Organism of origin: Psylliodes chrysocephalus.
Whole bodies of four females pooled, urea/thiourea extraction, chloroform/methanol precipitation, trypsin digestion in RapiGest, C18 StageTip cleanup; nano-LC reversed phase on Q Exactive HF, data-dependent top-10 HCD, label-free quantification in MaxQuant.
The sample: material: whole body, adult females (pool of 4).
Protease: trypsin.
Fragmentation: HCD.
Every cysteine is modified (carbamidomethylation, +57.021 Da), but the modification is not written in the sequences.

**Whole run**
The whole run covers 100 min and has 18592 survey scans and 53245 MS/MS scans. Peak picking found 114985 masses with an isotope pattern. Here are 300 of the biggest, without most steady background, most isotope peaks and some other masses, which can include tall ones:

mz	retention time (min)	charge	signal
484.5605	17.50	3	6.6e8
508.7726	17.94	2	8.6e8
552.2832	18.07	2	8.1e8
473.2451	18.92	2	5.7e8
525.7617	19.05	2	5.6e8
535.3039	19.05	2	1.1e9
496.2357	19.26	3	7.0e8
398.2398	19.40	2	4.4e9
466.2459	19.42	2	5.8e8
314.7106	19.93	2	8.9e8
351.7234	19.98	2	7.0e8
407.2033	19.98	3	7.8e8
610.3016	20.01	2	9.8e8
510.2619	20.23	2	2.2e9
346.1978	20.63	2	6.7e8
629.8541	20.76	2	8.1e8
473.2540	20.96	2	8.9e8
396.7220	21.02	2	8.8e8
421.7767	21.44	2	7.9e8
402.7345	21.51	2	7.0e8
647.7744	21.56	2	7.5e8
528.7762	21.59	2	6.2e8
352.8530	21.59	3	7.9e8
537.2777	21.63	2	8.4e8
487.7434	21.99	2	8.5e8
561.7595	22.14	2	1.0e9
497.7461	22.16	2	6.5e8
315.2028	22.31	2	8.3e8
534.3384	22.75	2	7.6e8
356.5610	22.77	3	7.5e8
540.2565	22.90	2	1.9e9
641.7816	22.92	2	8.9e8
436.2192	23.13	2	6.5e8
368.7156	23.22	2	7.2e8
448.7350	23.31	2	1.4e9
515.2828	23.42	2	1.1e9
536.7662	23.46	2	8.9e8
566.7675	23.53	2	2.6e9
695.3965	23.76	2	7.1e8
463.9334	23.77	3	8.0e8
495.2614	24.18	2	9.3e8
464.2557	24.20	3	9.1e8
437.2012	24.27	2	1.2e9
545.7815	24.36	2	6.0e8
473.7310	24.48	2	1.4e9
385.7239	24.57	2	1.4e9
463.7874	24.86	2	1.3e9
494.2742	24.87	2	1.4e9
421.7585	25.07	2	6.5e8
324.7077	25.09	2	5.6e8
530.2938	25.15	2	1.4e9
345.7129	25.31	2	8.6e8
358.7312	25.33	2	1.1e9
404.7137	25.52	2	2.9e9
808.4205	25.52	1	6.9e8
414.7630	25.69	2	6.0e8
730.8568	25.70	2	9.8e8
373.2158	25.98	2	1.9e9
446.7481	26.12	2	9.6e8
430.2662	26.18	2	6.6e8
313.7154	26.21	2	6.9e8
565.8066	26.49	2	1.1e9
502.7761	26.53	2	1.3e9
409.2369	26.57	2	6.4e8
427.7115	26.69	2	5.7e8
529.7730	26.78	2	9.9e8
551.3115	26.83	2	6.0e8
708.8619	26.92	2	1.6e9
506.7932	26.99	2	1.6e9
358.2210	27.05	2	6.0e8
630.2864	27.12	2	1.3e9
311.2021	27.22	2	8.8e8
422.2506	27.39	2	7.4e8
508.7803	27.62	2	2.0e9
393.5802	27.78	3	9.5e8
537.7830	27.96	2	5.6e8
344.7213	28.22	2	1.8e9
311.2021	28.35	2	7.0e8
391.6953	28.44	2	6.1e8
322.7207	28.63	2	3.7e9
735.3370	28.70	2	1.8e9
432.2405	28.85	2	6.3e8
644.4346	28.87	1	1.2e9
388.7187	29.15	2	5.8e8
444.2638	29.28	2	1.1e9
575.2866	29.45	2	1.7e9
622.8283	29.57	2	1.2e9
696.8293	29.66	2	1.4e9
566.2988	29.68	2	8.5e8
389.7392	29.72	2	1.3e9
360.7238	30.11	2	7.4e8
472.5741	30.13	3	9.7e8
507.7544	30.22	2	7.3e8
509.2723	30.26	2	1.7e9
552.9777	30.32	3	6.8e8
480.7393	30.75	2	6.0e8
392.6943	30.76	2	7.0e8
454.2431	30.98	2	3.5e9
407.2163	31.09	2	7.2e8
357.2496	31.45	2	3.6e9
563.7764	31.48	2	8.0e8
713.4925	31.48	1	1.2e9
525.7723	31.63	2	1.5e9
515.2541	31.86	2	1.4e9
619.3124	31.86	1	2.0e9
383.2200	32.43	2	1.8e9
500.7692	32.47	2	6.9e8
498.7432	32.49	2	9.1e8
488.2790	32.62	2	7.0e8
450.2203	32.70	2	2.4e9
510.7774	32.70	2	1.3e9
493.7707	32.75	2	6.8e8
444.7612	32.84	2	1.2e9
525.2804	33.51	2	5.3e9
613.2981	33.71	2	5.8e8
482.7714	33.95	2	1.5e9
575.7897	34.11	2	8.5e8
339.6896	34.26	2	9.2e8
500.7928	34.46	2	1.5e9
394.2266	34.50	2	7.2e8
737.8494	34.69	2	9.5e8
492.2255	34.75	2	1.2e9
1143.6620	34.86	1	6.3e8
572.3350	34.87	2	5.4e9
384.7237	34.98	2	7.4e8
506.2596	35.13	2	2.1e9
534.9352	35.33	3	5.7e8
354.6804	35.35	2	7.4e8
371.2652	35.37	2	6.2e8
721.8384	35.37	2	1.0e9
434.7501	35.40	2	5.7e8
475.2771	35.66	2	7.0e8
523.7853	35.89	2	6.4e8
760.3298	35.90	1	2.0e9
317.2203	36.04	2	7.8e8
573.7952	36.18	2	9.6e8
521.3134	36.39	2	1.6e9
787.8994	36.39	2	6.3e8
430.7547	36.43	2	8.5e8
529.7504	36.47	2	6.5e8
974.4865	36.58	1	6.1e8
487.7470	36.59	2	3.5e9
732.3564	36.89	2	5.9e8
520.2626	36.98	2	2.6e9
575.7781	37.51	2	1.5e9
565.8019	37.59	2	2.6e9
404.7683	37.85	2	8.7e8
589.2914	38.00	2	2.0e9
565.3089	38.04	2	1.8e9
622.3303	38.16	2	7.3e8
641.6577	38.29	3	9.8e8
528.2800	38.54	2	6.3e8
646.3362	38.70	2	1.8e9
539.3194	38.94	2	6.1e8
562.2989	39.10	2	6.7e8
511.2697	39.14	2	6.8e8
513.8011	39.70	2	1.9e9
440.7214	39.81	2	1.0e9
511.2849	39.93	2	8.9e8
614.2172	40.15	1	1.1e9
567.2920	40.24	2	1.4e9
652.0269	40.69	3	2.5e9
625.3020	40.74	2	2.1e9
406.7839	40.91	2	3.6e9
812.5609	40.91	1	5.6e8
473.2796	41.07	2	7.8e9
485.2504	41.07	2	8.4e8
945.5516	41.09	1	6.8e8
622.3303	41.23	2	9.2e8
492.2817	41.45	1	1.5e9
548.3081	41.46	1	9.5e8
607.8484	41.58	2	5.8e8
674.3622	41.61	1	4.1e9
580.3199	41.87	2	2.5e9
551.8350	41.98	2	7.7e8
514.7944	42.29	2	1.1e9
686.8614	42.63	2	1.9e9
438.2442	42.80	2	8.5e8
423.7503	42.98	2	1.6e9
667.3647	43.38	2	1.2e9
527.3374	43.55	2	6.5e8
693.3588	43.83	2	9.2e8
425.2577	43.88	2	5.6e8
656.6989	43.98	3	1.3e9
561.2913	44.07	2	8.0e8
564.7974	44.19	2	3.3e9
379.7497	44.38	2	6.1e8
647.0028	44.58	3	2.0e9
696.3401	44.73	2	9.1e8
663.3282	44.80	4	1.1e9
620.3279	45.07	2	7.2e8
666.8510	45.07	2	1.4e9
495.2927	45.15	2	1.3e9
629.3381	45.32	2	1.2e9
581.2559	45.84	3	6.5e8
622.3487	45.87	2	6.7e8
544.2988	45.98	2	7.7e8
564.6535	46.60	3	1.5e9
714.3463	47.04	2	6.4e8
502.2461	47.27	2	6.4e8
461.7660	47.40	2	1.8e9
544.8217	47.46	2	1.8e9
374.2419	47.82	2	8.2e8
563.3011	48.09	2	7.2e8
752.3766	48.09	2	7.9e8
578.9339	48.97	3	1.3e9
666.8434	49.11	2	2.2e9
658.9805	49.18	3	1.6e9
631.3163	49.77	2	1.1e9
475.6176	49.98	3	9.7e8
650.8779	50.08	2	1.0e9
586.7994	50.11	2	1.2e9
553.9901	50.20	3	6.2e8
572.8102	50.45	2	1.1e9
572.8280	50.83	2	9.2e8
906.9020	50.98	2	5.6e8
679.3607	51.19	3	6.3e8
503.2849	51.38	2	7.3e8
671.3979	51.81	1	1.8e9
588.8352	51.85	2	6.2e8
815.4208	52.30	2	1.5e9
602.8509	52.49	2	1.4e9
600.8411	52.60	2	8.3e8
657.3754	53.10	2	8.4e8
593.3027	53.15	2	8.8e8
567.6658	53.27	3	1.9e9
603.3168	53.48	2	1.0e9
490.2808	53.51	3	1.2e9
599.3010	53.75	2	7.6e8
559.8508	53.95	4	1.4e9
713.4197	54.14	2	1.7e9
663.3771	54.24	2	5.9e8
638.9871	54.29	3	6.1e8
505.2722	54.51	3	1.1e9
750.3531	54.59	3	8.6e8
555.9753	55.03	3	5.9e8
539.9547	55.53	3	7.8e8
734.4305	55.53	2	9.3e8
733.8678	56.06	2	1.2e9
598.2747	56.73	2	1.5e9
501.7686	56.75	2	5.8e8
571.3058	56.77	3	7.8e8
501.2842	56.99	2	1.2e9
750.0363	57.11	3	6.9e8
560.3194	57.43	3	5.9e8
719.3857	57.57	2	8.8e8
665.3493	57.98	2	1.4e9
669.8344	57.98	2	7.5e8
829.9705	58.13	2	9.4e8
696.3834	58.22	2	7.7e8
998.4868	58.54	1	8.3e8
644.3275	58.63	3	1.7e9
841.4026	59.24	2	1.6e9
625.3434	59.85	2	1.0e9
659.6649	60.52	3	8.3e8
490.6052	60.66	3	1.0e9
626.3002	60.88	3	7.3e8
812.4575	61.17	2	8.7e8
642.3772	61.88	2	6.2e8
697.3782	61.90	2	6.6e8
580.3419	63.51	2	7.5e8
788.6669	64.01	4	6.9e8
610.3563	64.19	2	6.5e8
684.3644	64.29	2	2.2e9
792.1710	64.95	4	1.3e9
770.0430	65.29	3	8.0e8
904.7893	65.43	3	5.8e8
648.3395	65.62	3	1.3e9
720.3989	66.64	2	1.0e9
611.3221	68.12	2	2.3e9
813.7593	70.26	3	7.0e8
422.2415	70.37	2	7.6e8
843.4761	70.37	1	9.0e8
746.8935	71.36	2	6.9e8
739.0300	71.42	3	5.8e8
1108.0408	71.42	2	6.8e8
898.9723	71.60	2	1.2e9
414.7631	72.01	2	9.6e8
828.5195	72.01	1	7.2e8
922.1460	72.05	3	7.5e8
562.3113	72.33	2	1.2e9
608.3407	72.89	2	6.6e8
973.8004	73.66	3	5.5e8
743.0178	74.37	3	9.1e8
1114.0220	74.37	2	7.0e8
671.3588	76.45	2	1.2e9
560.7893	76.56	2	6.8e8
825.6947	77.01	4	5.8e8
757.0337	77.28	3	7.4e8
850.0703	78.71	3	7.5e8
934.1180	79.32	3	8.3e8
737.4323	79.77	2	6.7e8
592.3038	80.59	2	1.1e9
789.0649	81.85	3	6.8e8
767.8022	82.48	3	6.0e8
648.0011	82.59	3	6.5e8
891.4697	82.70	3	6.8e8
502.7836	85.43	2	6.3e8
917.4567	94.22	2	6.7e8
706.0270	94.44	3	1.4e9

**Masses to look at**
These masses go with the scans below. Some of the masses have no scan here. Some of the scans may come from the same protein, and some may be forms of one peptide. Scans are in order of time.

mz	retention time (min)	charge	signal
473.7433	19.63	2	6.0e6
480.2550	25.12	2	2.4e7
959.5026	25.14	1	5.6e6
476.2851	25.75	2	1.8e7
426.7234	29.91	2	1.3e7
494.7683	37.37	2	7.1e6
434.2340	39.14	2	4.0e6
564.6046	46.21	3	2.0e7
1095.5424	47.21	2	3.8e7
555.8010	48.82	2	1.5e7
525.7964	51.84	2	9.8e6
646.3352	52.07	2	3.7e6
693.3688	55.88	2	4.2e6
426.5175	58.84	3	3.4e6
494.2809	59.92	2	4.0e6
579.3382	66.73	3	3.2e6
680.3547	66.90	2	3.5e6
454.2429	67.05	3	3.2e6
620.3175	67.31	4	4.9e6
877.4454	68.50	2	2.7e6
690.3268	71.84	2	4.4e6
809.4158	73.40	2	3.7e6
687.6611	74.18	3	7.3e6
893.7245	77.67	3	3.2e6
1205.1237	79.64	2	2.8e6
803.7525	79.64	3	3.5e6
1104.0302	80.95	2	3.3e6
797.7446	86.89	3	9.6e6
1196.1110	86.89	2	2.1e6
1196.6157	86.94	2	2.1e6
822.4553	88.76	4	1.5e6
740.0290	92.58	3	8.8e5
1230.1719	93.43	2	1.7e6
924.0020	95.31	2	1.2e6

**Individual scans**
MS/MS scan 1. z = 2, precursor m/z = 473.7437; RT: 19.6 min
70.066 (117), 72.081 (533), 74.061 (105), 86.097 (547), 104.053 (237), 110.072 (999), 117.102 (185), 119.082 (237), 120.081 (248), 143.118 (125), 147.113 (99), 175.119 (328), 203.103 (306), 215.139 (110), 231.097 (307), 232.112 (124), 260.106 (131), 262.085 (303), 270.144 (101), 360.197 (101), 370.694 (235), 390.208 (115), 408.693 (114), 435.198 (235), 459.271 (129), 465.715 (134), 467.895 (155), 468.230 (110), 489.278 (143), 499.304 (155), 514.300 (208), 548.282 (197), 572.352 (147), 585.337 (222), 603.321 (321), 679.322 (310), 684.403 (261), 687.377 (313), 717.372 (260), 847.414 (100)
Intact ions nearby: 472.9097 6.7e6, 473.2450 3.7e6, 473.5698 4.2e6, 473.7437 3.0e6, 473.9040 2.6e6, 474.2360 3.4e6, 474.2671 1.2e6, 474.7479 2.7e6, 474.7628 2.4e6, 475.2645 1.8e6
Peaks accounted for:
72.081,immonium V
86.097,immonium L/I
175.119,y1
232.112,a2
260.106,b2
360.197,y3
459.271,y4
572.352,y5
687.377,y6
847.414,y7
Candidate: VCDLVNAR (prob. 99%)
Source protein: Phosphoglucomutase-2 (PSYICH_LOCUS2845, A0A9P0CMF2)

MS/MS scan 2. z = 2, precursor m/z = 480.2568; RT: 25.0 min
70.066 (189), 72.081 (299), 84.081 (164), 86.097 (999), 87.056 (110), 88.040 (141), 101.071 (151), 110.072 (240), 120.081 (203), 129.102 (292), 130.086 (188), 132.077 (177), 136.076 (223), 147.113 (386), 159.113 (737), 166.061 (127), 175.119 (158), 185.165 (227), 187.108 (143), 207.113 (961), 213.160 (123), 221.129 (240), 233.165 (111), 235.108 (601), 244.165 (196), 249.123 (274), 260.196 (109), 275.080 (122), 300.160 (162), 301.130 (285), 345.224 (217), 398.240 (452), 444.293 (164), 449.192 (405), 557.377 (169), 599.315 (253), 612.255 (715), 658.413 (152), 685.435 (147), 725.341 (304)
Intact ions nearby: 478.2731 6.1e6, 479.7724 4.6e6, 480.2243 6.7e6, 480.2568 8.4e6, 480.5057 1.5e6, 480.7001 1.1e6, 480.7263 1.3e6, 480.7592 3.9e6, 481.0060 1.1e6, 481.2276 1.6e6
Peaks accounted for:
72.081,immonium V
86.097,immonium L/I
87.056,a1
101.071,immonium Q
175.119,y1
275.080,b2
345.224,y3
398.240,QLVG internal
444.293,y4
557.377,y5
685.435,y6
Candidate: NCQLVGLR (prob. 99%)
Source protein: Alpha-amylase (PSYICH_LOCUS10094, A0A9P0GHB7)

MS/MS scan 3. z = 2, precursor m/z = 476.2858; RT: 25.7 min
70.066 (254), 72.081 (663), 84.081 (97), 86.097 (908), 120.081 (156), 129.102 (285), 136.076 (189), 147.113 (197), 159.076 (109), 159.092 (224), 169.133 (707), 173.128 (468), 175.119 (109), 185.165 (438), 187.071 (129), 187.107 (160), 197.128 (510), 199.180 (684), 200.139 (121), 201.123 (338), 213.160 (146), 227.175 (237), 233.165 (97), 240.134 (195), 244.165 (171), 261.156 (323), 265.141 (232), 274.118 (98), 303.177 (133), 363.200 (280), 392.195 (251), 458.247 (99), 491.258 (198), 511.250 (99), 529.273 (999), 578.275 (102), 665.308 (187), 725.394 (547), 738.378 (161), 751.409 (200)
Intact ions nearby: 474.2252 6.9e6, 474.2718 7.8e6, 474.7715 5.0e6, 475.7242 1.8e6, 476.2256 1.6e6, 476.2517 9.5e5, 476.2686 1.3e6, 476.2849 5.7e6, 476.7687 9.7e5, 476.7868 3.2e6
Peaks accounted for:
70.066,immonium P
72.081,immonium V
86.097,immonium L/I
169.133,PV-CO internal
175.119,y1
197.128,PV internal
199.180,a2
227.175,b2
265.141,y4++
303.177,y2
363.200,y6++
529.273,y4
725.394,y6
Candidate: ILPVPEQR (prob. 95%)
Source protein: Phosphoglucomutase-2 (PSYICH_LOCUS2845, A0A9P0CMF2)

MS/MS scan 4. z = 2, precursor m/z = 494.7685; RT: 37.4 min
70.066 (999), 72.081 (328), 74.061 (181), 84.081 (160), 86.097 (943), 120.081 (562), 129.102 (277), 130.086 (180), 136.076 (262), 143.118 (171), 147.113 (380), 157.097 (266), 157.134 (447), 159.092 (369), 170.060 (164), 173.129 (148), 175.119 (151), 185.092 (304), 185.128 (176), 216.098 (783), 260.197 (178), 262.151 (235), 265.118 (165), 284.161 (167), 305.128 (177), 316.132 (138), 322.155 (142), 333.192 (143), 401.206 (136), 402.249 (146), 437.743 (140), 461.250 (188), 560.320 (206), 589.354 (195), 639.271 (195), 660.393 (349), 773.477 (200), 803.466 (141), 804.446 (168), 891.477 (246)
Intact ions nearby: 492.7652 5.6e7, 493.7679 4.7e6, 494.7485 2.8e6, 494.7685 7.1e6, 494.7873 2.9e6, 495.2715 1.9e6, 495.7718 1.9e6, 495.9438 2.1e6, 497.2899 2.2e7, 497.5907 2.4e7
Peaks accounted for:
70.066,immonium P
72.081,immonium V
84.081,immonium K-NH3
86.097,immonium L/I
129.102,y1-H2O
130.086,y1-NH3
147.113,y1
157.097,a2
159.092,immonium W
185.092,b2
316.132,b3
333.192,y2
461.250,y4
560.320,y5
804.446,y7
891.477,y8
Candidate: PSMIVGAWK (prob. 99%)
Source protein: Fatty acyl-CoA reductase (PSYICH_LOCUS10074, A0A9P0D4R5)

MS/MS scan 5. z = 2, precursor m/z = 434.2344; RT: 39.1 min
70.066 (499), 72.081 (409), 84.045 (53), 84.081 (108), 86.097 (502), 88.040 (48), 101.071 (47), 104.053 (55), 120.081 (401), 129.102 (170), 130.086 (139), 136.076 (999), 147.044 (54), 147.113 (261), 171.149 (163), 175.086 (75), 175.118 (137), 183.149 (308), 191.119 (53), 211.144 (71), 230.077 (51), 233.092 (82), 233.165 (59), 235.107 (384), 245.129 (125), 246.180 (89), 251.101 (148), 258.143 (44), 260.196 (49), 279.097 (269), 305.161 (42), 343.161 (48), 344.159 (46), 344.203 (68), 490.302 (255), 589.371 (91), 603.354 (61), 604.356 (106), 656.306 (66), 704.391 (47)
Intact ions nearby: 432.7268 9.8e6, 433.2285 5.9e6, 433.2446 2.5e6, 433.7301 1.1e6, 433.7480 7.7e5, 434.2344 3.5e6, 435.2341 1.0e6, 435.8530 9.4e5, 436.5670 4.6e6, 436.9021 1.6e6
Peaks accounted for:
70.066,immonium P
72.081,immonium V
84.081,immonium K-NH3
88.040,immonium D
120.081,immonium F
129.102,y1-H2O
130.086,y1-NH3
136.076,immonium Y
147.113,y1
245.129,PF internal
246.180,y2
251.101,a2
279.097,b2
490.302,y4
589.371,y5
704.391,y6
Candidate: YDVPFVK (prob. 99%)
Source protein: Deoxyribodipyrimidine photo-lyase (PSYICH_LOCUS2678, A0A9P0G6E3)

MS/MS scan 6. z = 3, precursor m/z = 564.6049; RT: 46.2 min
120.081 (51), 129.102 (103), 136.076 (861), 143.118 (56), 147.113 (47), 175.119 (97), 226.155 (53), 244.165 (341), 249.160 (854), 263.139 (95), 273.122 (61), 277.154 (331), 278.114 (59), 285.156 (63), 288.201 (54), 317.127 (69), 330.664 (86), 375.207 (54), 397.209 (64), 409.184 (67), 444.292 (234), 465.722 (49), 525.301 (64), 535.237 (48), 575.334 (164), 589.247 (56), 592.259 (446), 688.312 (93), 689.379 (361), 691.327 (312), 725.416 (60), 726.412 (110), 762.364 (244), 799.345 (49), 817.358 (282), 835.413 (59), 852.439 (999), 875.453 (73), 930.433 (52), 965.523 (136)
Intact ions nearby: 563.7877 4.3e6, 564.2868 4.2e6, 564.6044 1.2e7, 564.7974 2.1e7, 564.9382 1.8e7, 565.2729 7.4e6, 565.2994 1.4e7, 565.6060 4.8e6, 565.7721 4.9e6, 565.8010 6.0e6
Peaks accounted for: no ion series assigned
Candidate: no reliable match

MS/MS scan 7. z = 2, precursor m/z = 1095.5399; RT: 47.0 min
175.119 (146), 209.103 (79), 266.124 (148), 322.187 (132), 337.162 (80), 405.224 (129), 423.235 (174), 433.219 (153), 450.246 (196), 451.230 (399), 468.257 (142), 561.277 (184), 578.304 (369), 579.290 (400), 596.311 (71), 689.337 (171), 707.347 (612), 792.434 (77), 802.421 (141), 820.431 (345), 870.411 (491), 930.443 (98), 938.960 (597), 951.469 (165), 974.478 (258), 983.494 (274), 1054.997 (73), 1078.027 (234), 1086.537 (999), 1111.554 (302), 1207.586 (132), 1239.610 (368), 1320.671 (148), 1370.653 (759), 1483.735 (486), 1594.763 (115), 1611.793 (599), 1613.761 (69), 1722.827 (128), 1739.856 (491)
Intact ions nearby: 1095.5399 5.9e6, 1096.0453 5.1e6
Peaks accounted for:
175.119,y1
209.103,AH internal
266.124,HQ internal
322.187,y2
337.162,AHQ internal
423.235,a4
433.219,b4-H2O
450.246,y3
451.230,b4
561.277,b5-H2O
578.304,y4
579.290,b5
689.337,b6-H2O
707.347,b6
792.434,a7
802.421,b7-H2O
820.431,b7
870.411,y6
930.443,y14-NH3++
938.960,y14++
951.469,b8
974.478,y15++
983.494,y7
1086.537,p-H2O++
1111.554,y8
1207.586,b10
1239.610,y9
1320.671,b11
1370.653,y10
1483.735,b12
1594.763,b13-H2O
1611.793,y12
1722.827,b14-H2O
1739.856,y13
Candidate: ELAHQQIMQQIYEQQFR (prob. 75%)

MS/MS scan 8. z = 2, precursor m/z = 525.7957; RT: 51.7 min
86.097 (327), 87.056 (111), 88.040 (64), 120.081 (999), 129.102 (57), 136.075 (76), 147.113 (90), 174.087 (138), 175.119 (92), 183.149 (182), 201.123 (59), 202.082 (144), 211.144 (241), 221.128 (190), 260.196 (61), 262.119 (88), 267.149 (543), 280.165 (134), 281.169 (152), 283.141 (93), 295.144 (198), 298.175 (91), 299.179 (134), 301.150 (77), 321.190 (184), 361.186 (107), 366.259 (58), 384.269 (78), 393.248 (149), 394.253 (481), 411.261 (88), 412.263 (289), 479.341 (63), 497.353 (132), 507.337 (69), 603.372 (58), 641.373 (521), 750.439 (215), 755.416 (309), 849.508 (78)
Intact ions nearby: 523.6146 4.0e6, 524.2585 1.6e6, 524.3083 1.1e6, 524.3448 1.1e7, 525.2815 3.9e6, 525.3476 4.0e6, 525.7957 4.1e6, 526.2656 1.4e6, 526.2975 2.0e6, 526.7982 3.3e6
Peaks accounted for:
86.097,immonium L/I
87.056,a1
120.081,immonium F
129.102,y1-H2O
147.113,y1
174.087,a2
202.082,b2
260.196,y2
283.141,b3-H2O
301.150,b3
603.372,y5
750.439,y6
849.508,y7
Candidate: NSVFETLLK (prob. 99%)
Source protein: Fatty acyl-CoA reductase (PSYICH_LOCUS10074, A0A9P0D4R5)

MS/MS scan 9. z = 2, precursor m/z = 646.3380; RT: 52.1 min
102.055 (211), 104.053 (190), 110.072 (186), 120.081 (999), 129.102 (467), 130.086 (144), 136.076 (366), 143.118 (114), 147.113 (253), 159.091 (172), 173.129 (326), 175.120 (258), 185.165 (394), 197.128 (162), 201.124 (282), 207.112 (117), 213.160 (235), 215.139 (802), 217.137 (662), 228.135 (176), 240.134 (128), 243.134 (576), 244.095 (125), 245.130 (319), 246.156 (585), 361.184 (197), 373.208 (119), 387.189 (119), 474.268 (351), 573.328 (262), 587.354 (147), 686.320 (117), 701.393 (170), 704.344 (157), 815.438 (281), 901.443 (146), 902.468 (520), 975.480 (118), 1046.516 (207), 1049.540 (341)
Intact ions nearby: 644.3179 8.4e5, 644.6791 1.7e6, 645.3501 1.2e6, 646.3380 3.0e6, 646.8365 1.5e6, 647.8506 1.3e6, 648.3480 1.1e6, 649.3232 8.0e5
Peaks accounted for:
102.055,a1
120.081,immonium F
175.120,y1
215.139,a2
228.135,NI internal
243.134,b2
246.156,y2
361.184,y3
474.268,y4
587.354,y5
701.393,y6
815.438,y7
902.468,y8
1046.516,b9
1049.540,y9
Candidate: ELFSNNILDAR (prob. 99%)
Source protein: Deoxyribodipyrimidine photo-lyase (PSYICH_LOCUS2678, A0A9P0G6E3)

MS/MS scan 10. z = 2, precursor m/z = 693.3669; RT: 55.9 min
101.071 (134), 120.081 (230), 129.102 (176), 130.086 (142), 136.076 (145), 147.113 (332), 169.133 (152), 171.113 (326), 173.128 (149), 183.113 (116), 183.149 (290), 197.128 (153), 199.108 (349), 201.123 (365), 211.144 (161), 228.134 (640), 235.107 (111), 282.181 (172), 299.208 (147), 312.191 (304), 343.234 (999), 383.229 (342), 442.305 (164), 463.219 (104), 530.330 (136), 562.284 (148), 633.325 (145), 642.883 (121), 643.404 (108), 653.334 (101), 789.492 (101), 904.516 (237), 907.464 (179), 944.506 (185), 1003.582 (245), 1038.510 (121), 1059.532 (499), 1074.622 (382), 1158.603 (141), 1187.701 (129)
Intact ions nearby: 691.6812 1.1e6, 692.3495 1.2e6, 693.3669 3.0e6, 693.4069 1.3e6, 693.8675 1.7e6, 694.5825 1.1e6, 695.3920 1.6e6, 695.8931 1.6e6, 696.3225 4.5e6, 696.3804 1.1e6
Peaks accounted for:
101.071,immonium Q
129.102,y1-H2O
130.086,y1-NH3
147.113,y1
228.134,b3
530.330,y5
944.506,y9
1059.532,y10
1158.603,y11
Candidate: GGLVDDDALAQALK (prob. 90%)
Source protein: C-terminal-binding protein (PSYICH_LOCUS1097, A0A9P0G7N7)
Probably mixed in: TPIAVDYAIVPVK/2 at m/z 693.41, with b2 199.108, b3 312.191, y3 343.234, b4 383.229, y4 442.305, y7 789.492, y8 904.516, y9 1003.582, y10 1074.622, y11 1187.701

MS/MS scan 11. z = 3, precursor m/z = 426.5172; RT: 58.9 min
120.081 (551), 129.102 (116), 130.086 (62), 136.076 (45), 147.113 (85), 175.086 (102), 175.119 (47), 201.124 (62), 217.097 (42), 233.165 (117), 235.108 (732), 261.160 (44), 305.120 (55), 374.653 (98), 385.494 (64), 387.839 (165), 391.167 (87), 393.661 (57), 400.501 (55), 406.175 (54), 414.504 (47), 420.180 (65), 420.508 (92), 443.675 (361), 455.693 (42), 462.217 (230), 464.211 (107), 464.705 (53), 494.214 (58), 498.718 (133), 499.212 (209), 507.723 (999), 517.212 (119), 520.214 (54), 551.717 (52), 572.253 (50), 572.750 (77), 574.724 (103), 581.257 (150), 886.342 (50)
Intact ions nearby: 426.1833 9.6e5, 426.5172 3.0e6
Peaks accounted for: no ion series assigned
Candidate: no confident match

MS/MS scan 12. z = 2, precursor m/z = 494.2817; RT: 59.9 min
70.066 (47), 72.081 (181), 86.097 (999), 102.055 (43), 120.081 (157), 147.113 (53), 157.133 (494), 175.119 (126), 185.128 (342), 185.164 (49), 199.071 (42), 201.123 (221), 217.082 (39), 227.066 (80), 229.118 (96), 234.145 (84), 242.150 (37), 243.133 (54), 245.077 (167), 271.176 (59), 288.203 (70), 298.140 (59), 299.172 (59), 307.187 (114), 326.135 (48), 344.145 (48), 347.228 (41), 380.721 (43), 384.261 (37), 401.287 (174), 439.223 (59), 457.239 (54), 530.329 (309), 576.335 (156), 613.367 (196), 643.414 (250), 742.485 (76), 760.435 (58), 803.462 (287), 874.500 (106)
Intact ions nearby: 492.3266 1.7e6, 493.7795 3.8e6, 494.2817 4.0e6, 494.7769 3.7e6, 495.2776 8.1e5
Peaks accounted for:
72.081,immonium V
86.097,immonium L/I
102.055,a1
175.119,y1
217.082,a2
227.066,b2-H2O
243.133,LE internal
245.077,b2
271.176,y2-NH3
288.203,y2
326.135,b3-H2O
344.145,b3
384.261,y3-NH3
401.287,y3
439.223,b4-H2O
530.329,y4
643.414,y5
742.485,y6
Candidate: EDVLELLR picked at isotope +1 (prob. 95%)
Source protein: Secernin-2 (PSYICH_LOCUS9419, A0A9P0GGZ7)

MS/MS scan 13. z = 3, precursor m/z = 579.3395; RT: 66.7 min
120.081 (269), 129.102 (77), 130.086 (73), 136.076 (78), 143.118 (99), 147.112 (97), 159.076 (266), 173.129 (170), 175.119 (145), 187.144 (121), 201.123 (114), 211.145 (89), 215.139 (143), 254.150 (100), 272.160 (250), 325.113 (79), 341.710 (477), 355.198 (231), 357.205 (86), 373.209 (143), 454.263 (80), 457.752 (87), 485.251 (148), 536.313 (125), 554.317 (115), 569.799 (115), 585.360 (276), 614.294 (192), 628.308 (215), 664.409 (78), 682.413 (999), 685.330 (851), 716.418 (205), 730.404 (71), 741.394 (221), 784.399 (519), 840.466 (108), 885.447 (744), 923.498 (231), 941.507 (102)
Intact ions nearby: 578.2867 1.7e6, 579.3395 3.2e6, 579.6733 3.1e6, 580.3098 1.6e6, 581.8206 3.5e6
Peaks accounted for:
120.081,immonium F
129.102,y1-H2O
130.086,y1-NH3
147.112,y1
187.144,a2
215.139,b2
341.710,y6++
585.360,y5
628.308,b5
664.409,y6-H2O
682.413,y6
741.394,b6
840.466,b7
923.498,b8-H2O
941.507,b8
Candidate: LTEHFIVTLPPLLDK (prob. 99%)
Source protein: SCD domain-containing protein (PSYICH_LOCUS13758, A0A9P0D3P6)

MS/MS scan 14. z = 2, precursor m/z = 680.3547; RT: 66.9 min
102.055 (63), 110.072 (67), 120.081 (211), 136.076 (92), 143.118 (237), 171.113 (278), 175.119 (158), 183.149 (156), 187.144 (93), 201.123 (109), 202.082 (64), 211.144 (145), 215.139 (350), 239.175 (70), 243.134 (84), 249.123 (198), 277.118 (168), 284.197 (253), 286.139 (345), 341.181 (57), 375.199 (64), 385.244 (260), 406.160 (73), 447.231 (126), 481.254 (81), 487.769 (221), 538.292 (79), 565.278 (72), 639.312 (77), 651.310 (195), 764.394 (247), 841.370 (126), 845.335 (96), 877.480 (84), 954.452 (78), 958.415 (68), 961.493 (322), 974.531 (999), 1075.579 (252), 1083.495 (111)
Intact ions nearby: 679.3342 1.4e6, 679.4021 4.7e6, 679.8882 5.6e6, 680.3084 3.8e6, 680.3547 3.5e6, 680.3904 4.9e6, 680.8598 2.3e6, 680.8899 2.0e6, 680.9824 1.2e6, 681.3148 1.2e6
Peaks accounted for:
143.118,a2
171.113,b2
175.119,y1
286.139,b3
481.254,y8++
565.278,y5
961.493,y8
Candidate: VADLPWLASMTR (prob. 90%)
Source protein: Carboxylic ester hydrolase (PSYICH_LOCUS1769, A0A9P0CE28)
Probably mixed in: GLITPIIFEAER/2 at m/z 679.89, with b3 284.197, y3 375.199, b4 385.244, y5 651.310, y6 764.394, y7 877.480, y8 974.531, y9 1075.579

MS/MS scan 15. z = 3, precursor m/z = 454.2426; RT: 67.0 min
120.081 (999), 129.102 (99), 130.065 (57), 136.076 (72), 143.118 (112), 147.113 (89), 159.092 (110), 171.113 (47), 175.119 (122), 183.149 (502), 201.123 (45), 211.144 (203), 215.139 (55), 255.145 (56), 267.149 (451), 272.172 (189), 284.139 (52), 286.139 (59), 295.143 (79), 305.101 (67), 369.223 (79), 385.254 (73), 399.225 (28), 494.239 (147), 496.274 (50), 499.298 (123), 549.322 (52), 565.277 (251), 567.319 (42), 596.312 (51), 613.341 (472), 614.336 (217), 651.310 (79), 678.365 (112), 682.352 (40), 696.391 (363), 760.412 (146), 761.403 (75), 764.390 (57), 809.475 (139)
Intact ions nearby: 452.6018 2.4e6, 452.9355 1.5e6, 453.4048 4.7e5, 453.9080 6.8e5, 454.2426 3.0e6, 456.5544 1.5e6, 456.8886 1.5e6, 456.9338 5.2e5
Peaks accounted for:
143.118,a2
159.092,immonium W
171.113,b2
175.119,y1
286.139,b3
399.225,b4
494.239,y4
496.274,b5
565.277,y5
678.365,y6
682.352,b6
Candidate: VADLPWLASMTR picked at isotope +1 (prob. 99%)
Source protein: Carboxylic ester hydrolase (PSYICH_LOCUS1769, A0A9P0CE28)

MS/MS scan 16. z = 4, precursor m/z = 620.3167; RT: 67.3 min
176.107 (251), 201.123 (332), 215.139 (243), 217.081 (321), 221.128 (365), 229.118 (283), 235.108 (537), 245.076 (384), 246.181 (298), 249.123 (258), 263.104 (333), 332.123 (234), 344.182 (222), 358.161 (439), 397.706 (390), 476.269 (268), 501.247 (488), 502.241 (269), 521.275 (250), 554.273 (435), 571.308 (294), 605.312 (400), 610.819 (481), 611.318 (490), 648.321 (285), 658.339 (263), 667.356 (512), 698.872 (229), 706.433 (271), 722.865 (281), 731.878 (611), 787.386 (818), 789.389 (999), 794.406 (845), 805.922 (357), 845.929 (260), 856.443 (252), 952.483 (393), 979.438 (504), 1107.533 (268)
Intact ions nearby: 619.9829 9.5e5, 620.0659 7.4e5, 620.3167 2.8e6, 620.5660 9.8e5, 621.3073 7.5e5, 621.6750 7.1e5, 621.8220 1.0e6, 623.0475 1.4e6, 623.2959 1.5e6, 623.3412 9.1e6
Peaks accounted for:
201.123,LS internal
217.081,SE internal
229.118,DL internal
245.076,DE internal
246.181,y2
344.182,y6-NH3++
358.161,ELD internal
476.269,y4
554.273,y9++
571.308,b5
605.312,y5
610.819,y10++
611.318,y10++ isotope
658.339,b6
667.356,y11++
722.865,y12-H2O++
731.878,y12++
787.386,b7
789.389,y13++
845.929,y14++
979.438,y8
1107.533,y9
Candidate: VKDDLSELDELLKDCVETEVK picked at isotope +1 (prob. 99%)
Source protein: Secernin-2 (PSYICH_LOCUS9419, A0A9P0GGZ7)

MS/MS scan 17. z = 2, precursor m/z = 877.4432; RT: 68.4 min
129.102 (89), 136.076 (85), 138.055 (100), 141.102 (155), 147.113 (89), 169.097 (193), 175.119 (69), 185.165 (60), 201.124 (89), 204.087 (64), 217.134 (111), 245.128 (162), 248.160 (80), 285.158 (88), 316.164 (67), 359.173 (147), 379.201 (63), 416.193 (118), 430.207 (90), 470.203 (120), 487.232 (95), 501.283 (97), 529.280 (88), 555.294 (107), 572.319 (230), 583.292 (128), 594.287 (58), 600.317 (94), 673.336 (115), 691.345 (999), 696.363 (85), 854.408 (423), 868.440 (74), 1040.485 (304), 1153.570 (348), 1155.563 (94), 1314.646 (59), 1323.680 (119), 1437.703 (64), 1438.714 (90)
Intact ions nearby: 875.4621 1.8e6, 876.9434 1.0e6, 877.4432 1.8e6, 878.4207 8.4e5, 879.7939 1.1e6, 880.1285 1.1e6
Peaks accounted for:
129.102,y1-H2O
136.076,immonium Y
141.102,a2
147.113,y1
169.097,b2
217.134,PF-CO internal
245.128,PF internal
248.160,y2
285.158,NGI internal
316.164,b3
359.173,PFN internal
379.201,y3
416.193,PFNG internal
430.207,b4
470.203,b5-NH3
487.232,b5
529.280,PFNGI internal
572.319,a6
583.292,b6-NH3
594.287,y6
600.317,b6
673.336,y7-H2O
691.345,y7
696.363,b7-NH3
854.408,y8
1040.485,y9
1153.570,y10
1323.680,y12
1437.703,y13
1438.714,y13 isotope
Candidate: APFNGILWYPGGTMTK picked at isotope +1 (prob. 99%)
Source protein: Fatty acyl-CoA reductase C-terminal domain-containing protein (PSYICH_LOCUS10262, A0A9P0GGQ5)

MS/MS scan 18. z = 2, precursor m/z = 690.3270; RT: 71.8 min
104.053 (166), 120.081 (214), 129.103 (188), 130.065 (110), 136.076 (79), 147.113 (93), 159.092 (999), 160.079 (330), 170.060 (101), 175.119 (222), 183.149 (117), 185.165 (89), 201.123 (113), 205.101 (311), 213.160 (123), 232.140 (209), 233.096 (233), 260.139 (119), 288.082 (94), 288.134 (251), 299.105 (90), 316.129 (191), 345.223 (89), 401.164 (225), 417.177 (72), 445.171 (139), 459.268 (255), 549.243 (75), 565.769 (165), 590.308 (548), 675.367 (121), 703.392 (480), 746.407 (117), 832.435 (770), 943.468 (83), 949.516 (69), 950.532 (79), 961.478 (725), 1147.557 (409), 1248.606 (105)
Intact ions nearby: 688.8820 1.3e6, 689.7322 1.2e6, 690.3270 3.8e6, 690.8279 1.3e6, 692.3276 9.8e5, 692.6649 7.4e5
Peaks accounted for:
104.053,immonium M
159.092,immonium W
175.119,y1
205.101,a2
232.140,y2
233.096,b2
260.139,TW-CO internal
288.134,TW internal
316.129,WE internal
345.223,y3
401.164,b3-H2O
417.177,TWE internal
445.171,WEE internal
459.268,y4
565.769,y9-NH3++
590.308,y5
703.392,y6
832.435,y7
943.468,y8-H2O
961.478,y8
1147.557,y9
1248.606,y10
Candidate: MTWEEIMNLGR (prob. 99%)
Source protein: Fatty acyl-CoA reductase C-terminal domain-containing protein (PSYICH_LOCUS10262, A0A9P0GGQ5)

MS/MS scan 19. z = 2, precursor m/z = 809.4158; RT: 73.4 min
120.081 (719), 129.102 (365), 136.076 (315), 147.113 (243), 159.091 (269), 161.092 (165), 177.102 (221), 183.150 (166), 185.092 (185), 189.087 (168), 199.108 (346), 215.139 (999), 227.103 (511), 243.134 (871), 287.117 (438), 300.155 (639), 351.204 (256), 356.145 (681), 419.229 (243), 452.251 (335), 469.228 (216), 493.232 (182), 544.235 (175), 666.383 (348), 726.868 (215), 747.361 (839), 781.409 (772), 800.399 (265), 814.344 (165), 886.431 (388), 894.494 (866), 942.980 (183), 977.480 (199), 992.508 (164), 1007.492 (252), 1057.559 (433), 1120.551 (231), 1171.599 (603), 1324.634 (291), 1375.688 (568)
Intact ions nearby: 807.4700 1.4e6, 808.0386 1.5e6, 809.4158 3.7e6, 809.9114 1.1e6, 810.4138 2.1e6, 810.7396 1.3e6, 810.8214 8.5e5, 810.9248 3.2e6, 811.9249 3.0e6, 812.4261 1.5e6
Peaks accounted for:
120.081,immonium F
129.102,y1-H2O
136.076,immonium Y
147.113,y1
215.139,a2
243.134,b2
300.155,b3
351.204,y3
419.229,LTGF internal
452.251,y4
493.232,YIDT internal
544.235,b5-NH3
666.383,y6
781.409,y7
800.399,p-H2O++
894.494,y8
1057.559,y9
1171.599,y10
1324.634,b12
1375.688,y12
Candidate: IEGFNYIDTLTGFK (prob. 99%)
Source protein: Phosphoglucomutase-2 (PSYICH_LOCUS2845, A0A9P0CMF2)

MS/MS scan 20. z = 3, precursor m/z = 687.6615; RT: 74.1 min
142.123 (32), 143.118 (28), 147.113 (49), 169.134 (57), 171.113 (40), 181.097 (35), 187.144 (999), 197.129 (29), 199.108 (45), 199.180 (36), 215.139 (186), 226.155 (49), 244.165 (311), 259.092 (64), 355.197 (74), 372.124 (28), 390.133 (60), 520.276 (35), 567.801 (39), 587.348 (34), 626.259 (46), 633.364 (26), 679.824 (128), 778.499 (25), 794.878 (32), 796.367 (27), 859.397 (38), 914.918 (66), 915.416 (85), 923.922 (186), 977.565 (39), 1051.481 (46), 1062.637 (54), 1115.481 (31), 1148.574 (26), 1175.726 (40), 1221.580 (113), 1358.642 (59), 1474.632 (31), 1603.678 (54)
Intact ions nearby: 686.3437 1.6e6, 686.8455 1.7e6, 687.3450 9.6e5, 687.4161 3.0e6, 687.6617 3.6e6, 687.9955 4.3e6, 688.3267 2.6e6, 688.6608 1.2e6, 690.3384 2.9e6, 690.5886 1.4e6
Peaks accounted for:
143.118,GI-CO internal
147.113,y1
171.113,GI internal
187.144,a2
197.129,b2-H2O
215.139,b2
226.155,y2-H2O
244.165,y2
259.092,EE internal
355.197,y3-H2O
372.124,EEM-H2O internal
390.133,EEM internal
520.276,y4
633.364,y5
679.824,y11++
794.878,y13++
859.397,y14++
914.918,y15-H2O++
915.416,y15-NH3++
923.922,y15++
1051.481,y8
1221.580,y10
1358.642,y11
Candidate: TIEEMVHGICEELFEPK (prob. 99%)
Source protein: Phosphoglucomutase-2 (PSYICH_LOCUS2845, A0A9P0CMF2)

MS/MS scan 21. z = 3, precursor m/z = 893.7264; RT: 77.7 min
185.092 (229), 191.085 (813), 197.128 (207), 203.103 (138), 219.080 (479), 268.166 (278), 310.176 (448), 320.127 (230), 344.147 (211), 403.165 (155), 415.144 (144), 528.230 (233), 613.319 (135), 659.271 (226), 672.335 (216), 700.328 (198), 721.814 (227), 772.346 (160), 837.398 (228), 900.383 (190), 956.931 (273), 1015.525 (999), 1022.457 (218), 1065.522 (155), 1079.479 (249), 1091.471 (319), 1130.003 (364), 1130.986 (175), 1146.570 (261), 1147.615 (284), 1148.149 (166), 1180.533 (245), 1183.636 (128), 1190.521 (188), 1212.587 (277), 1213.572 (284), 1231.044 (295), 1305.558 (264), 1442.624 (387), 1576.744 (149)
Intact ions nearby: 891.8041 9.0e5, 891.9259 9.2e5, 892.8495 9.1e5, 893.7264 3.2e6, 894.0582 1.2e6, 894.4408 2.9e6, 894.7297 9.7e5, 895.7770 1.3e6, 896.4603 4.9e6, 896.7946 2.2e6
Peaks accounted for:
185.092,TT-H2O internal
191.085,a2
203.103,TT internal
219.080,b2
310.176,y2
320.127,b3
403.165,b4-H2O
700.328,y5
721.814,y11++
900.383,y14++
956.931,y15++
1022.457,y16++
1079.479,y17++
1091.471,y8
1130.003,y18++
1180.533,y19++
1190.521,y9
1231.044,y20++
1305.558,y10
1442.624,y11
Candidate: SMTTTNMIDEIHDVFEDNFEYK (prob. 99%)
Source protein: ATP-dependent (S)-NAD(P)H-hydrate dehydratase (PSYICH_LOCUS6230, A0A9P0CNA4)

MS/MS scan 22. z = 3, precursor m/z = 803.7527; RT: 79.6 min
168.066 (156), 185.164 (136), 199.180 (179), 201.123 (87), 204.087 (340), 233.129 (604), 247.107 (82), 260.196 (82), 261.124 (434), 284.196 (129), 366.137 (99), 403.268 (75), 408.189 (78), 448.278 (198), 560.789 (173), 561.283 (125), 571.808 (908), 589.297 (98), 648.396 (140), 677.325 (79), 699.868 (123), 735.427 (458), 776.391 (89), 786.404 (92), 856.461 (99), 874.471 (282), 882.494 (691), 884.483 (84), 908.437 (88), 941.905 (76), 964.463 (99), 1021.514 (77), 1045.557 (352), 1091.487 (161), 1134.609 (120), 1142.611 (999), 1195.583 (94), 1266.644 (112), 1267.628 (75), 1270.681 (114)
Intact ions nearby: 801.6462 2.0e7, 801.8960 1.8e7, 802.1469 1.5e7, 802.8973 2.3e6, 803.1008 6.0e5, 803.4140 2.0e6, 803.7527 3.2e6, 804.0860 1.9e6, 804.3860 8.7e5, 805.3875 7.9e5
Peaks accounted for:
201.123,SI internal
233.129,PY-CO internal
260.196,y2
261.124,PY internal
284.196,b3
408.189,PYF internal
448.278,y4
571.808,y10++
648.396,y6
735.427,y7
856.461,b9-H2O
874.471,b9
882.494,y8
1045.557,y9
1142.611,y10
1195.583,b12
1266.644,b13
1270.681,y12
Candidate: IGIFGGSIEYTGAPYFSSISTLK picked at isotope +1 (prob. 99%)
Source protein: ATP-dependent (S)-NAD(P)H-hydrate dehydratase (PSYICH_LOCUS6230, A0A9P0CNA4)

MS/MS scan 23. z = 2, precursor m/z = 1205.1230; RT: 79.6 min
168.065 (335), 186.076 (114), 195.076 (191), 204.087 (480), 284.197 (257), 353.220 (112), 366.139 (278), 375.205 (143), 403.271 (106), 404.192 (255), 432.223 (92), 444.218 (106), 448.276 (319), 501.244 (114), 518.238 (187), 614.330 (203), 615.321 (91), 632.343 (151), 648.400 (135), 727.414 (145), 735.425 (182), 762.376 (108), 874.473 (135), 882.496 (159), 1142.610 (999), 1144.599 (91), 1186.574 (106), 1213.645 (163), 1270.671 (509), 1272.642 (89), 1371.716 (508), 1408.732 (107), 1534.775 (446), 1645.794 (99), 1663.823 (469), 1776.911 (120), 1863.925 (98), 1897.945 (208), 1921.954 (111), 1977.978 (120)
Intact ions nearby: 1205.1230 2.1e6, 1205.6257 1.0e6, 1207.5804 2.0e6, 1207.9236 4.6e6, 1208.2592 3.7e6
Peaks accounted for:
284.197,b3
375.205,GIFG internal
448.276,y4
614.330,b7-H2O
632.343,b7
648.400,y6
727.414,b8-H2O
735.425,y7
874.473,b9
882.496,y8
1142.610,y10
1213.645,y11
1270.671,y12
1371.716,y13
1534.775,y14
1645.794,y15-H2O
1663.823,y15
1776.911,y16
1863.925,y17
1977.978,y19
Candidate: IGIFGGSIEYTGAPYFSSISTLK picked at isotope +1 (prob. 99%)
Source protein: ATP-dependent (S)-NAD(P)H-hydrate dehydratase (PSYICH_LOCUS6230, A0A9P0CNA4)

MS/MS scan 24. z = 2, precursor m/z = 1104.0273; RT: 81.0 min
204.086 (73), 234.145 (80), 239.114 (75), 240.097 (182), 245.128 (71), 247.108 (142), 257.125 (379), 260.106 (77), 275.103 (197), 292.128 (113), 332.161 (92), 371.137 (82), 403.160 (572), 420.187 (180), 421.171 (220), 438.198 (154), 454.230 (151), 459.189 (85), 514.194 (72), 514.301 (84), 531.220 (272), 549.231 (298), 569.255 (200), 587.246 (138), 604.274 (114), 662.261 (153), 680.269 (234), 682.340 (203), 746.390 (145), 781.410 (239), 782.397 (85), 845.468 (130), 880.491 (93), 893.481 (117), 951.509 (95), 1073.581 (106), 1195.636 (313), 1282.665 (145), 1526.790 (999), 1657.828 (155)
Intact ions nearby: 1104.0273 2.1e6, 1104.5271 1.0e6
Peaks accounted for:
234.145,y2
245.128,PF internal
257.125,QQ internal
260.106,QM internal
275.103,b2-H2O
292.128,YQ internal
332.161,PFS internal
403.160,b3-H2O
420.187,YQQ internal
421.171,b3
454.230,y4
514.301,PFAVV internal
531.220,b4-H2O
549.231,b4
569.255,y5
662.261,b5-H2O
680.269,b5
682.340,y6
781.410,y7
951.509,y9
1195.636,y11
1282.665,y12
1526.790,y14
1657.828,y15
Candidate: EYQQMPFSPFAVVIDGYSK picked at isotope +1 (prob. 99%)
Source protein: Carboxylic ester hydrolase (PSYICH_LOCUS1769, A0A9P0CE28)

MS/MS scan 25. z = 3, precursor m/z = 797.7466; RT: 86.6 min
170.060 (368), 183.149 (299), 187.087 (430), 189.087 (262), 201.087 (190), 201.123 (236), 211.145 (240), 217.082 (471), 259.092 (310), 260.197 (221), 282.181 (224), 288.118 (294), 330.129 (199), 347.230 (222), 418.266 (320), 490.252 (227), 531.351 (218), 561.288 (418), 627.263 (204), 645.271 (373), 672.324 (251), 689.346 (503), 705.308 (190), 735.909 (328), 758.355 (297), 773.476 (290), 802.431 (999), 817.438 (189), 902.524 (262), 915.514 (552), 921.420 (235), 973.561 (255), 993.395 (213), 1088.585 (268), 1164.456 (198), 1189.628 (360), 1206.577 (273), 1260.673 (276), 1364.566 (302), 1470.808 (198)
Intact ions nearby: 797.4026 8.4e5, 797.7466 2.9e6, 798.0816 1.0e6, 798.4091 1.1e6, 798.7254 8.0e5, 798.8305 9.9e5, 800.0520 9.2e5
Peaks accounted for:
183.149,PL-CO internal
189.087,a2
201.087,EA internal
201.123,y4-NH3++
211.145,PL internal
217.082,b2
259.092,EE internal
282.181,PLA internal
288.118,b3
330.129,EAE internal
347.230,y3
418.266,y4
531.351,y5
627.263,b6-H2O
645.271,b6
735.909,y14++
758.355,b7
773.476,y7
817.438,y15++
902.524,y8
921.420,b8
973.561,y9
1088.585,y10
1189.628,y11
1260.673,y12
1470.808,y14
Candidate: SEAEEVIYPLATDAEELIATVK (prob. 99%)
Source protein: Fatty acyl-CoA reductase (PSYICH_LOCUS10074, A0A9P0D4R5)

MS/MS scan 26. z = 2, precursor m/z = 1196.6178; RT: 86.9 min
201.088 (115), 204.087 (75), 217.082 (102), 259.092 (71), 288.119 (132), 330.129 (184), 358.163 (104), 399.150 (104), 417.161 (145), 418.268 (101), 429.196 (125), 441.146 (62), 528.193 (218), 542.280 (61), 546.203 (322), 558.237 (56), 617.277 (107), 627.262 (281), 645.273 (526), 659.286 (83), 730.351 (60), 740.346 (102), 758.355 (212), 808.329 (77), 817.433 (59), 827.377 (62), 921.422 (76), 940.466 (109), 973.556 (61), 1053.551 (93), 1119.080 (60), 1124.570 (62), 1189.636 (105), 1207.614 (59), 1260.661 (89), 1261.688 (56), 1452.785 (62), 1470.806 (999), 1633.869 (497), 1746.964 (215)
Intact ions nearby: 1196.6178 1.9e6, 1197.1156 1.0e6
Peaks accounted for:
201.088,EA internal
217.082,b2
259.092,EE internal
288.119,b3
330.129,EAE internal
358.163,EEV internal
399.150,b4-H2O
417.161,b4
418.268,y4
429.196,AEEV internal
528.193,b5-H2O
546.203,b5
617.277,a6
627.262,b6-H2O
645.273,b6
740.346,b7-H2O
758.355,b7
817.433,y15++
921.422,b8
973.556,y9
1189.636,y11
1260.661,y12
1452.785,y14-H2O
1470.806,y14
1633.869,y15
1746.964,y16
Candidate: SEAEEVIYPLATDAEELIATVK picked at isotope +1 (prob. 99%)
Source protein: Fatty acyl-CoA reductase (PSYICH_LOCUS10074, A0A9P0D4R5)

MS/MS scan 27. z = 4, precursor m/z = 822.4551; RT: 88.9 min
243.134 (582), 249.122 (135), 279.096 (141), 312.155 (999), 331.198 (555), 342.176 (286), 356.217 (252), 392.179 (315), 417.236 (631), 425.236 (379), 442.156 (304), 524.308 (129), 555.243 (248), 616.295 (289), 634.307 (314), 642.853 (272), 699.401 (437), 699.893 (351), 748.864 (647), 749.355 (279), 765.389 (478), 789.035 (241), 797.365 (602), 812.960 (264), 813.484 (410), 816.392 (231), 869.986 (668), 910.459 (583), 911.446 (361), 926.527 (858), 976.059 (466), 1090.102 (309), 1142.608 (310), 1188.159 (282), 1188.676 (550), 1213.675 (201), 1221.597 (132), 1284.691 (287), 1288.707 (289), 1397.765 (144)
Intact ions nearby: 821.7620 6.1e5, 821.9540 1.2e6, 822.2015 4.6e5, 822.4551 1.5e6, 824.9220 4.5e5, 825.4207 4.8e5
Peaks accounted for:
243.134,b2
279.096,YD internal
312.155,PVD internal
331.198,y3
342.176,INN internal
356.217,b3
392.179,IYD internal
425.236,IPVD internal
442.156,YDY internal
524.308,PVDIV internal
555.243,IYDY internal
616.295,b5-H2O
634.307,b5
642.853,y13++
699.401,y14++
797.365,b6
812.960,y16++
869.986,y17++
910.459,b7
926.527,y18++
976.059,y19++
1090.102,y21++
1188.159,y23++
1213.675,y12
1221.597,b10
1284.691,y13
1397.765,y14
Candidate: ELIYDYIPVDIVINNLLAAGFHAGLTKPSK picked at isotope +2 (prob. 99%)
Source protein: Fatty acyl-CoA reductase (PSYICH_LOCUS10074, A0A9P0D4R5)

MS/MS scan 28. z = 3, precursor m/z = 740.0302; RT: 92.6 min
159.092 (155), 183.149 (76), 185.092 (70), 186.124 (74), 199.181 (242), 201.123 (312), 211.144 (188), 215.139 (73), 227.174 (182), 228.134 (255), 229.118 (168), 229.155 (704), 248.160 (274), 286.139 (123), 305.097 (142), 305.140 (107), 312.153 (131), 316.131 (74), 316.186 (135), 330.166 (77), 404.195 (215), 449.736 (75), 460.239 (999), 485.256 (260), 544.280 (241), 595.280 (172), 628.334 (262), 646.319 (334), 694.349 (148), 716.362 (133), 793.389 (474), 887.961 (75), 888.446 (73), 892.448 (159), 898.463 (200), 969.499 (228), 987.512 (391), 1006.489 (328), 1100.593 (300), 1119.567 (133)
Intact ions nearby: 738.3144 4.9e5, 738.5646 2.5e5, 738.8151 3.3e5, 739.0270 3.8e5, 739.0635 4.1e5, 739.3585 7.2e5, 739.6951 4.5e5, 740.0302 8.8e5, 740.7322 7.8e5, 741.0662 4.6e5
Peaks accounted for:
186.124,y2-H2O
286.139,b3
595.280,y5
628.334,b7
694.349,y6
Candidate: DGISALAQMVTMASFVYNNGK picked at isotope +1 (prob. 60%)
Source protein: Phosphoglucomutase-2 (PSYICH_LOCUS2845, A0A9P0CMF2), if the peptide is right

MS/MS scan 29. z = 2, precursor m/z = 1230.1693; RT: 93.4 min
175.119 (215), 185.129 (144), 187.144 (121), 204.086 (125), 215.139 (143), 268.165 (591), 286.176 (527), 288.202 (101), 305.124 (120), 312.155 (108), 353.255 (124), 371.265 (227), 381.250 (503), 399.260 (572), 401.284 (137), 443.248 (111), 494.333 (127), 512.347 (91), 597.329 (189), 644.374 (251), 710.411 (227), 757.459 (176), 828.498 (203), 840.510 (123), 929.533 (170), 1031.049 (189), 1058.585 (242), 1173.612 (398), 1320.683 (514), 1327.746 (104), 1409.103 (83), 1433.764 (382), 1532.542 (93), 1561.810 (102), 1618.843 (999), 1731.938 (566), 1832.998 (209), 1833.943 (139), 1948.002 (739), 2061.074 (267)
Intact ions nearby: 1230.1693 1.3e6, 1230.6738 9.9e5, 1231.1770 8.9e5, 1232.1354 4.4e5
Peaks accounted for: no ion series assigned
Candidate: no peptide assigned

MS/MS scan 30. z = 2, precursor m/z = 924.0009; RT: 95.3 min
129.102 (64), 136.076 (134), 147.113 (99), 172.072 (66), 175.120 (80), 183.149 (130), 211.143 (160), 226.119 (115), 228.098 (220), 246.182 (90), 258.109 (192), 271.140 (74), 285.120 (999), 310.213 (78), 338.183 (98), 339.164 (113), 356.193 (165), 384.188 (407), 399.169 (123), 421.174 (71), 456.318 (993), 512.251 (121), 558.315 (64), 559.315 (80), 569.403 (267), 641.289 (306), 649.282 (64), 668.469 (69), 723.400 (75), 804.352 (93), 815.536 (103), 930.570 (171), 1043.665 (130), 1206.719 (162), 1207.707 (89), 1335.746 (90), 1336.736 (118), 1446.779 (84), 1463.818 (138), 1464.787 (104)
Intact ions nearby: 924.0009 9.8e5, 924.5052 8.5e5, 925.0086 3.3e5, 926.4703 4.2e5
Peaks accounted for:
129.102,y1-H2O
136.076,immonium Y
147.113,y1
172.072,NG internal
183.149,LP-CO internal
211.143,LP internal
228.098,b2
246.182,y2
258.109,QE internal
271.140,NGV internal
285.120,b3
310.213,VLP internal
356.193,a4
384.188,b4
421.174,QEY internal
456.318,y4
512.251,b5
569.403,y5
641.289,b6
668.469,y6
723.400,y12-H2O++
804.352,b7
815.536,y7
930.570,y8
1206.719,y10
1335.746,y11
1446.779,y12-NH3
1463.818,y12
Candidate: (+42.01)-ANGVQEYLDFVLPLVK (prob. 99%)
Source protein: Inositol-1-monophosphatase (PSYICH_LOCUS10373, A0A9P0D358)

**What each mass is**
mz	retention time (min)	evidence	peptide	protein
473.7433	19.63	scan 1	VCDLVNAR	Phosphoglucomutase-2 (A0A9P0CMF2)
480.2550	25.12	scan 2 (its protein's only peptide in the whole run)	NCQLVGLR	Alpha-amylase (A0A9P0GHB7) (rests on one peptide)
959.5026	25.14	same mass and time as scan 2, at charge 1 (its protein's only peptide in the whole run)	NCQLVGLR	Alpha-amylase (A0A9P0GHB7) (rests on one peptide)
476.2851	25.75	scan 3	ILPVPEQR	Phosphoglucomutase-2 (A0A9P0CMF2)
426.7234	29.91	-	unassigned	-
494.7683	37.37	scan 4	PSMIVGAWK	Fatty acyl-CoA reductase (A0A9P0D4R5)
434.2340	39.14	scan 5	YDVPFVK	Deoxyribodipyrimidine photo-lyase (A0A9P0G6E3)
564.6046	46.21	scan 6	unassigned	-
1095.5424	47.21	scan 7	ELAHQQIMQQIYEQQFR (uncertain)	-
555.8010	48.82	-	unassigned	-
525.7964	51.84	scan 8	NSVFETLLK	Fatty acyl-CoA reductase (A0A9P0D4R5)
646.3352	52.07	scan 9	ELFSNNILDAR	Deoxyribodipyrimidine photo-lyase (A0A9P0G6E3)
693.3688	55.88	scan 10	GGLVDDDALAQALK	C-terminal-binding protein (A0A9P0G7N7)
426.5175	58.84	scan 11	unassigned	-
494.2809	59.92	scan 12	EDVLELLR picked at isotope +1	Secernin-2 (A0A9P0GGZ7)
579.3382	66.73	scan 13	LTEHFIVTLPPLLDK	SCD domain-containing protein (A0A9P0D3P6)
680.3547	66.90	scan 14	VADLPWLASMTR	Carboxylic ester hydrolase (A0A9P0CE28)
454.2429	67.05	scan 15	VADLPWLASMTR picked at isotope +1	Carboxylic ester hydrolase (A0A9P0CE28)
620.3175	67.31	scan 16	VKDDLSELDELLKDCVETEVK picked at isotope +1	Secernin-2 (A0A9P0GGZ7)
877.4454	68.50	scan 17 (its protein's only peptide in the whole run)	APFNGILWYPGGTMTK picked at isotope +1	Fatty acyl-CoA reductase C-terminal domain-containing protein (A0A9P0GGQ5) (rests on one peptide)
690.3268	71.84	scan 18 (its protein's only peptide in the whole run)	MTWEEIMNLGR	Fatty acyl-CoA reductase C-terminal domain-containing protein (A0A9P0GGQ5) (rests on one peptide)
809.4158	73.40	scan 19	IEGFNYIDTLTGFK	Phosphoglucomutase-2 (A0A9P0CMF2)
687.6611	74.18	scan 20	TIEEMVHGICEELFEPK	Phosphoglucomutase-2 (A0A9P0CMF2)
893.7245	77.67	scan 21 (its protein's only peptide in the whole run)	SMTTTNMIDEIHDVFEDNFEYK	ATP-dependent (S)-NAD(P)H-hydrate dehydratase (A0A9P0CNA4) (rests on one peptide)
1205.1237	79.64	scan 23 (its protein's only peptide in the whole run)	IGIFGGSIEYTGAPYFSSISTLK picked at isotope +1	ATP-dependent (S)-NAD(P)H-hydrate dehydratase (A0A9P0CNA4) (rests on one peptide)
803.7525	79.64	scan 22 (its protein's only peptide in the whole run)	IGIFGGSIEYTGAPYFSSISTLK picked at isotope +1	ATP-dependent (S)-NAD(P)H-hydrate dehydratase (A0A9P0CNA4) (rests on one peptide)
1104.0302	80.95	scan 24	EYQQMPFSPFAVVIDGYSK picked at isotope +1	Carboxylic ester hydrolase (A0A9P0CE28)
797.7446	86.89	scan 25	SEAEEVIYPLATDAEELIATVK	Fatty acyl-CoA reductase (A0A9P0D4R5)
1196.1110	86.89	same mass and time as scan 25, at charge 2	SEAEEVIYPLATDAEELIATVK	Fatty acyl-CoA reductase (A0A9P0D4R5)
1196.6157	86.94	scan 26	SEAEEVIYPLATDAEELIATVK picked at isotope +1	Fatty acyl-CoA reductase (A0A9P0D4R5)
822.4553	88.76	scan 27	ELIYDYIPVDIVINNLLAAGFHAGLTKPSK picked at isotope +2	Fatty acyl-CoA reductase (A0A9P0D4R5)
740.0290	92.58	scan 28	DGISALAQMVTMASFVYNNGK picked at isotope +1 (uncertain)	Phosphoglucomutase-2 (A0A9P0CMF2), if the peptide is right
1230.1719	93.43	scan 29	unassigned	-
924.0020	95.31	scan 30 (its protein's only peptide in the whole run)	(+42.01)-ANGVQEYLDFVLPLVK	Inositol-1-monophosphatase (A0A9P0D358) (rests on one peptide)

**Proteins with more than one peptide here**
- Scans 1, 3, 19 and 20: 4 peptides of Phosphoglucomutase-2 (PSYICH_LOCUS2845, A0A9P0CMF2). These scans cover residues 252-267, 375-388 and 573-589 of its 599 residues. Scan 28 may belong here too.
- Scans 4, 8, 25, 26 and 27: 4 peptides of Fatty acyl-CoA reductase (PSYICH_LOCUS10074, A0A9P0D4R5). These scans cover residues 65-73, 166-187, 234-242 and 275-304 of its 512 residues.
- Scans 5 and 9: 2 peptides of Deoxyribodipyrimidine photo-lyase (PSYICH_LOCUS2678, A0A9P0G6E3). These scans cover residues 21-31 and 254-260 of its 524 residues.
- Scans 12 and 16: 2 peptides of Secernin-2 (PSYICH_LOCUS9419, A0A9P0GGZ7). These scans cover residues 349-356 and 373-393 of its 396 residues.
- Scans 14, 15 and 24: 2 peptides of Carboxylic ester hydrolase (PSYICH_LOCUS1769, A0A9P0CE28). These scans cover residues 283-301 and 318-329 of its 548 residues.
- Scans 17 and 18: 2 peptides of Fatty acyl-CoA reductase C-terminal domain-containing protein (PSYICH_LOCUS10262, A0A9P0GGQ5). These scans cover residues 63-73 and 80-95 of its 242 residues.
- Scans 21, 22 and 23: 2 peptides of ATP-dependent (S)-NAD(P)H-hydrate dehydratase (PSYICH_LOCUS6230, A0A9P0CNA4). These scans cover residues 63-85 and 305-326 of its 326 residues.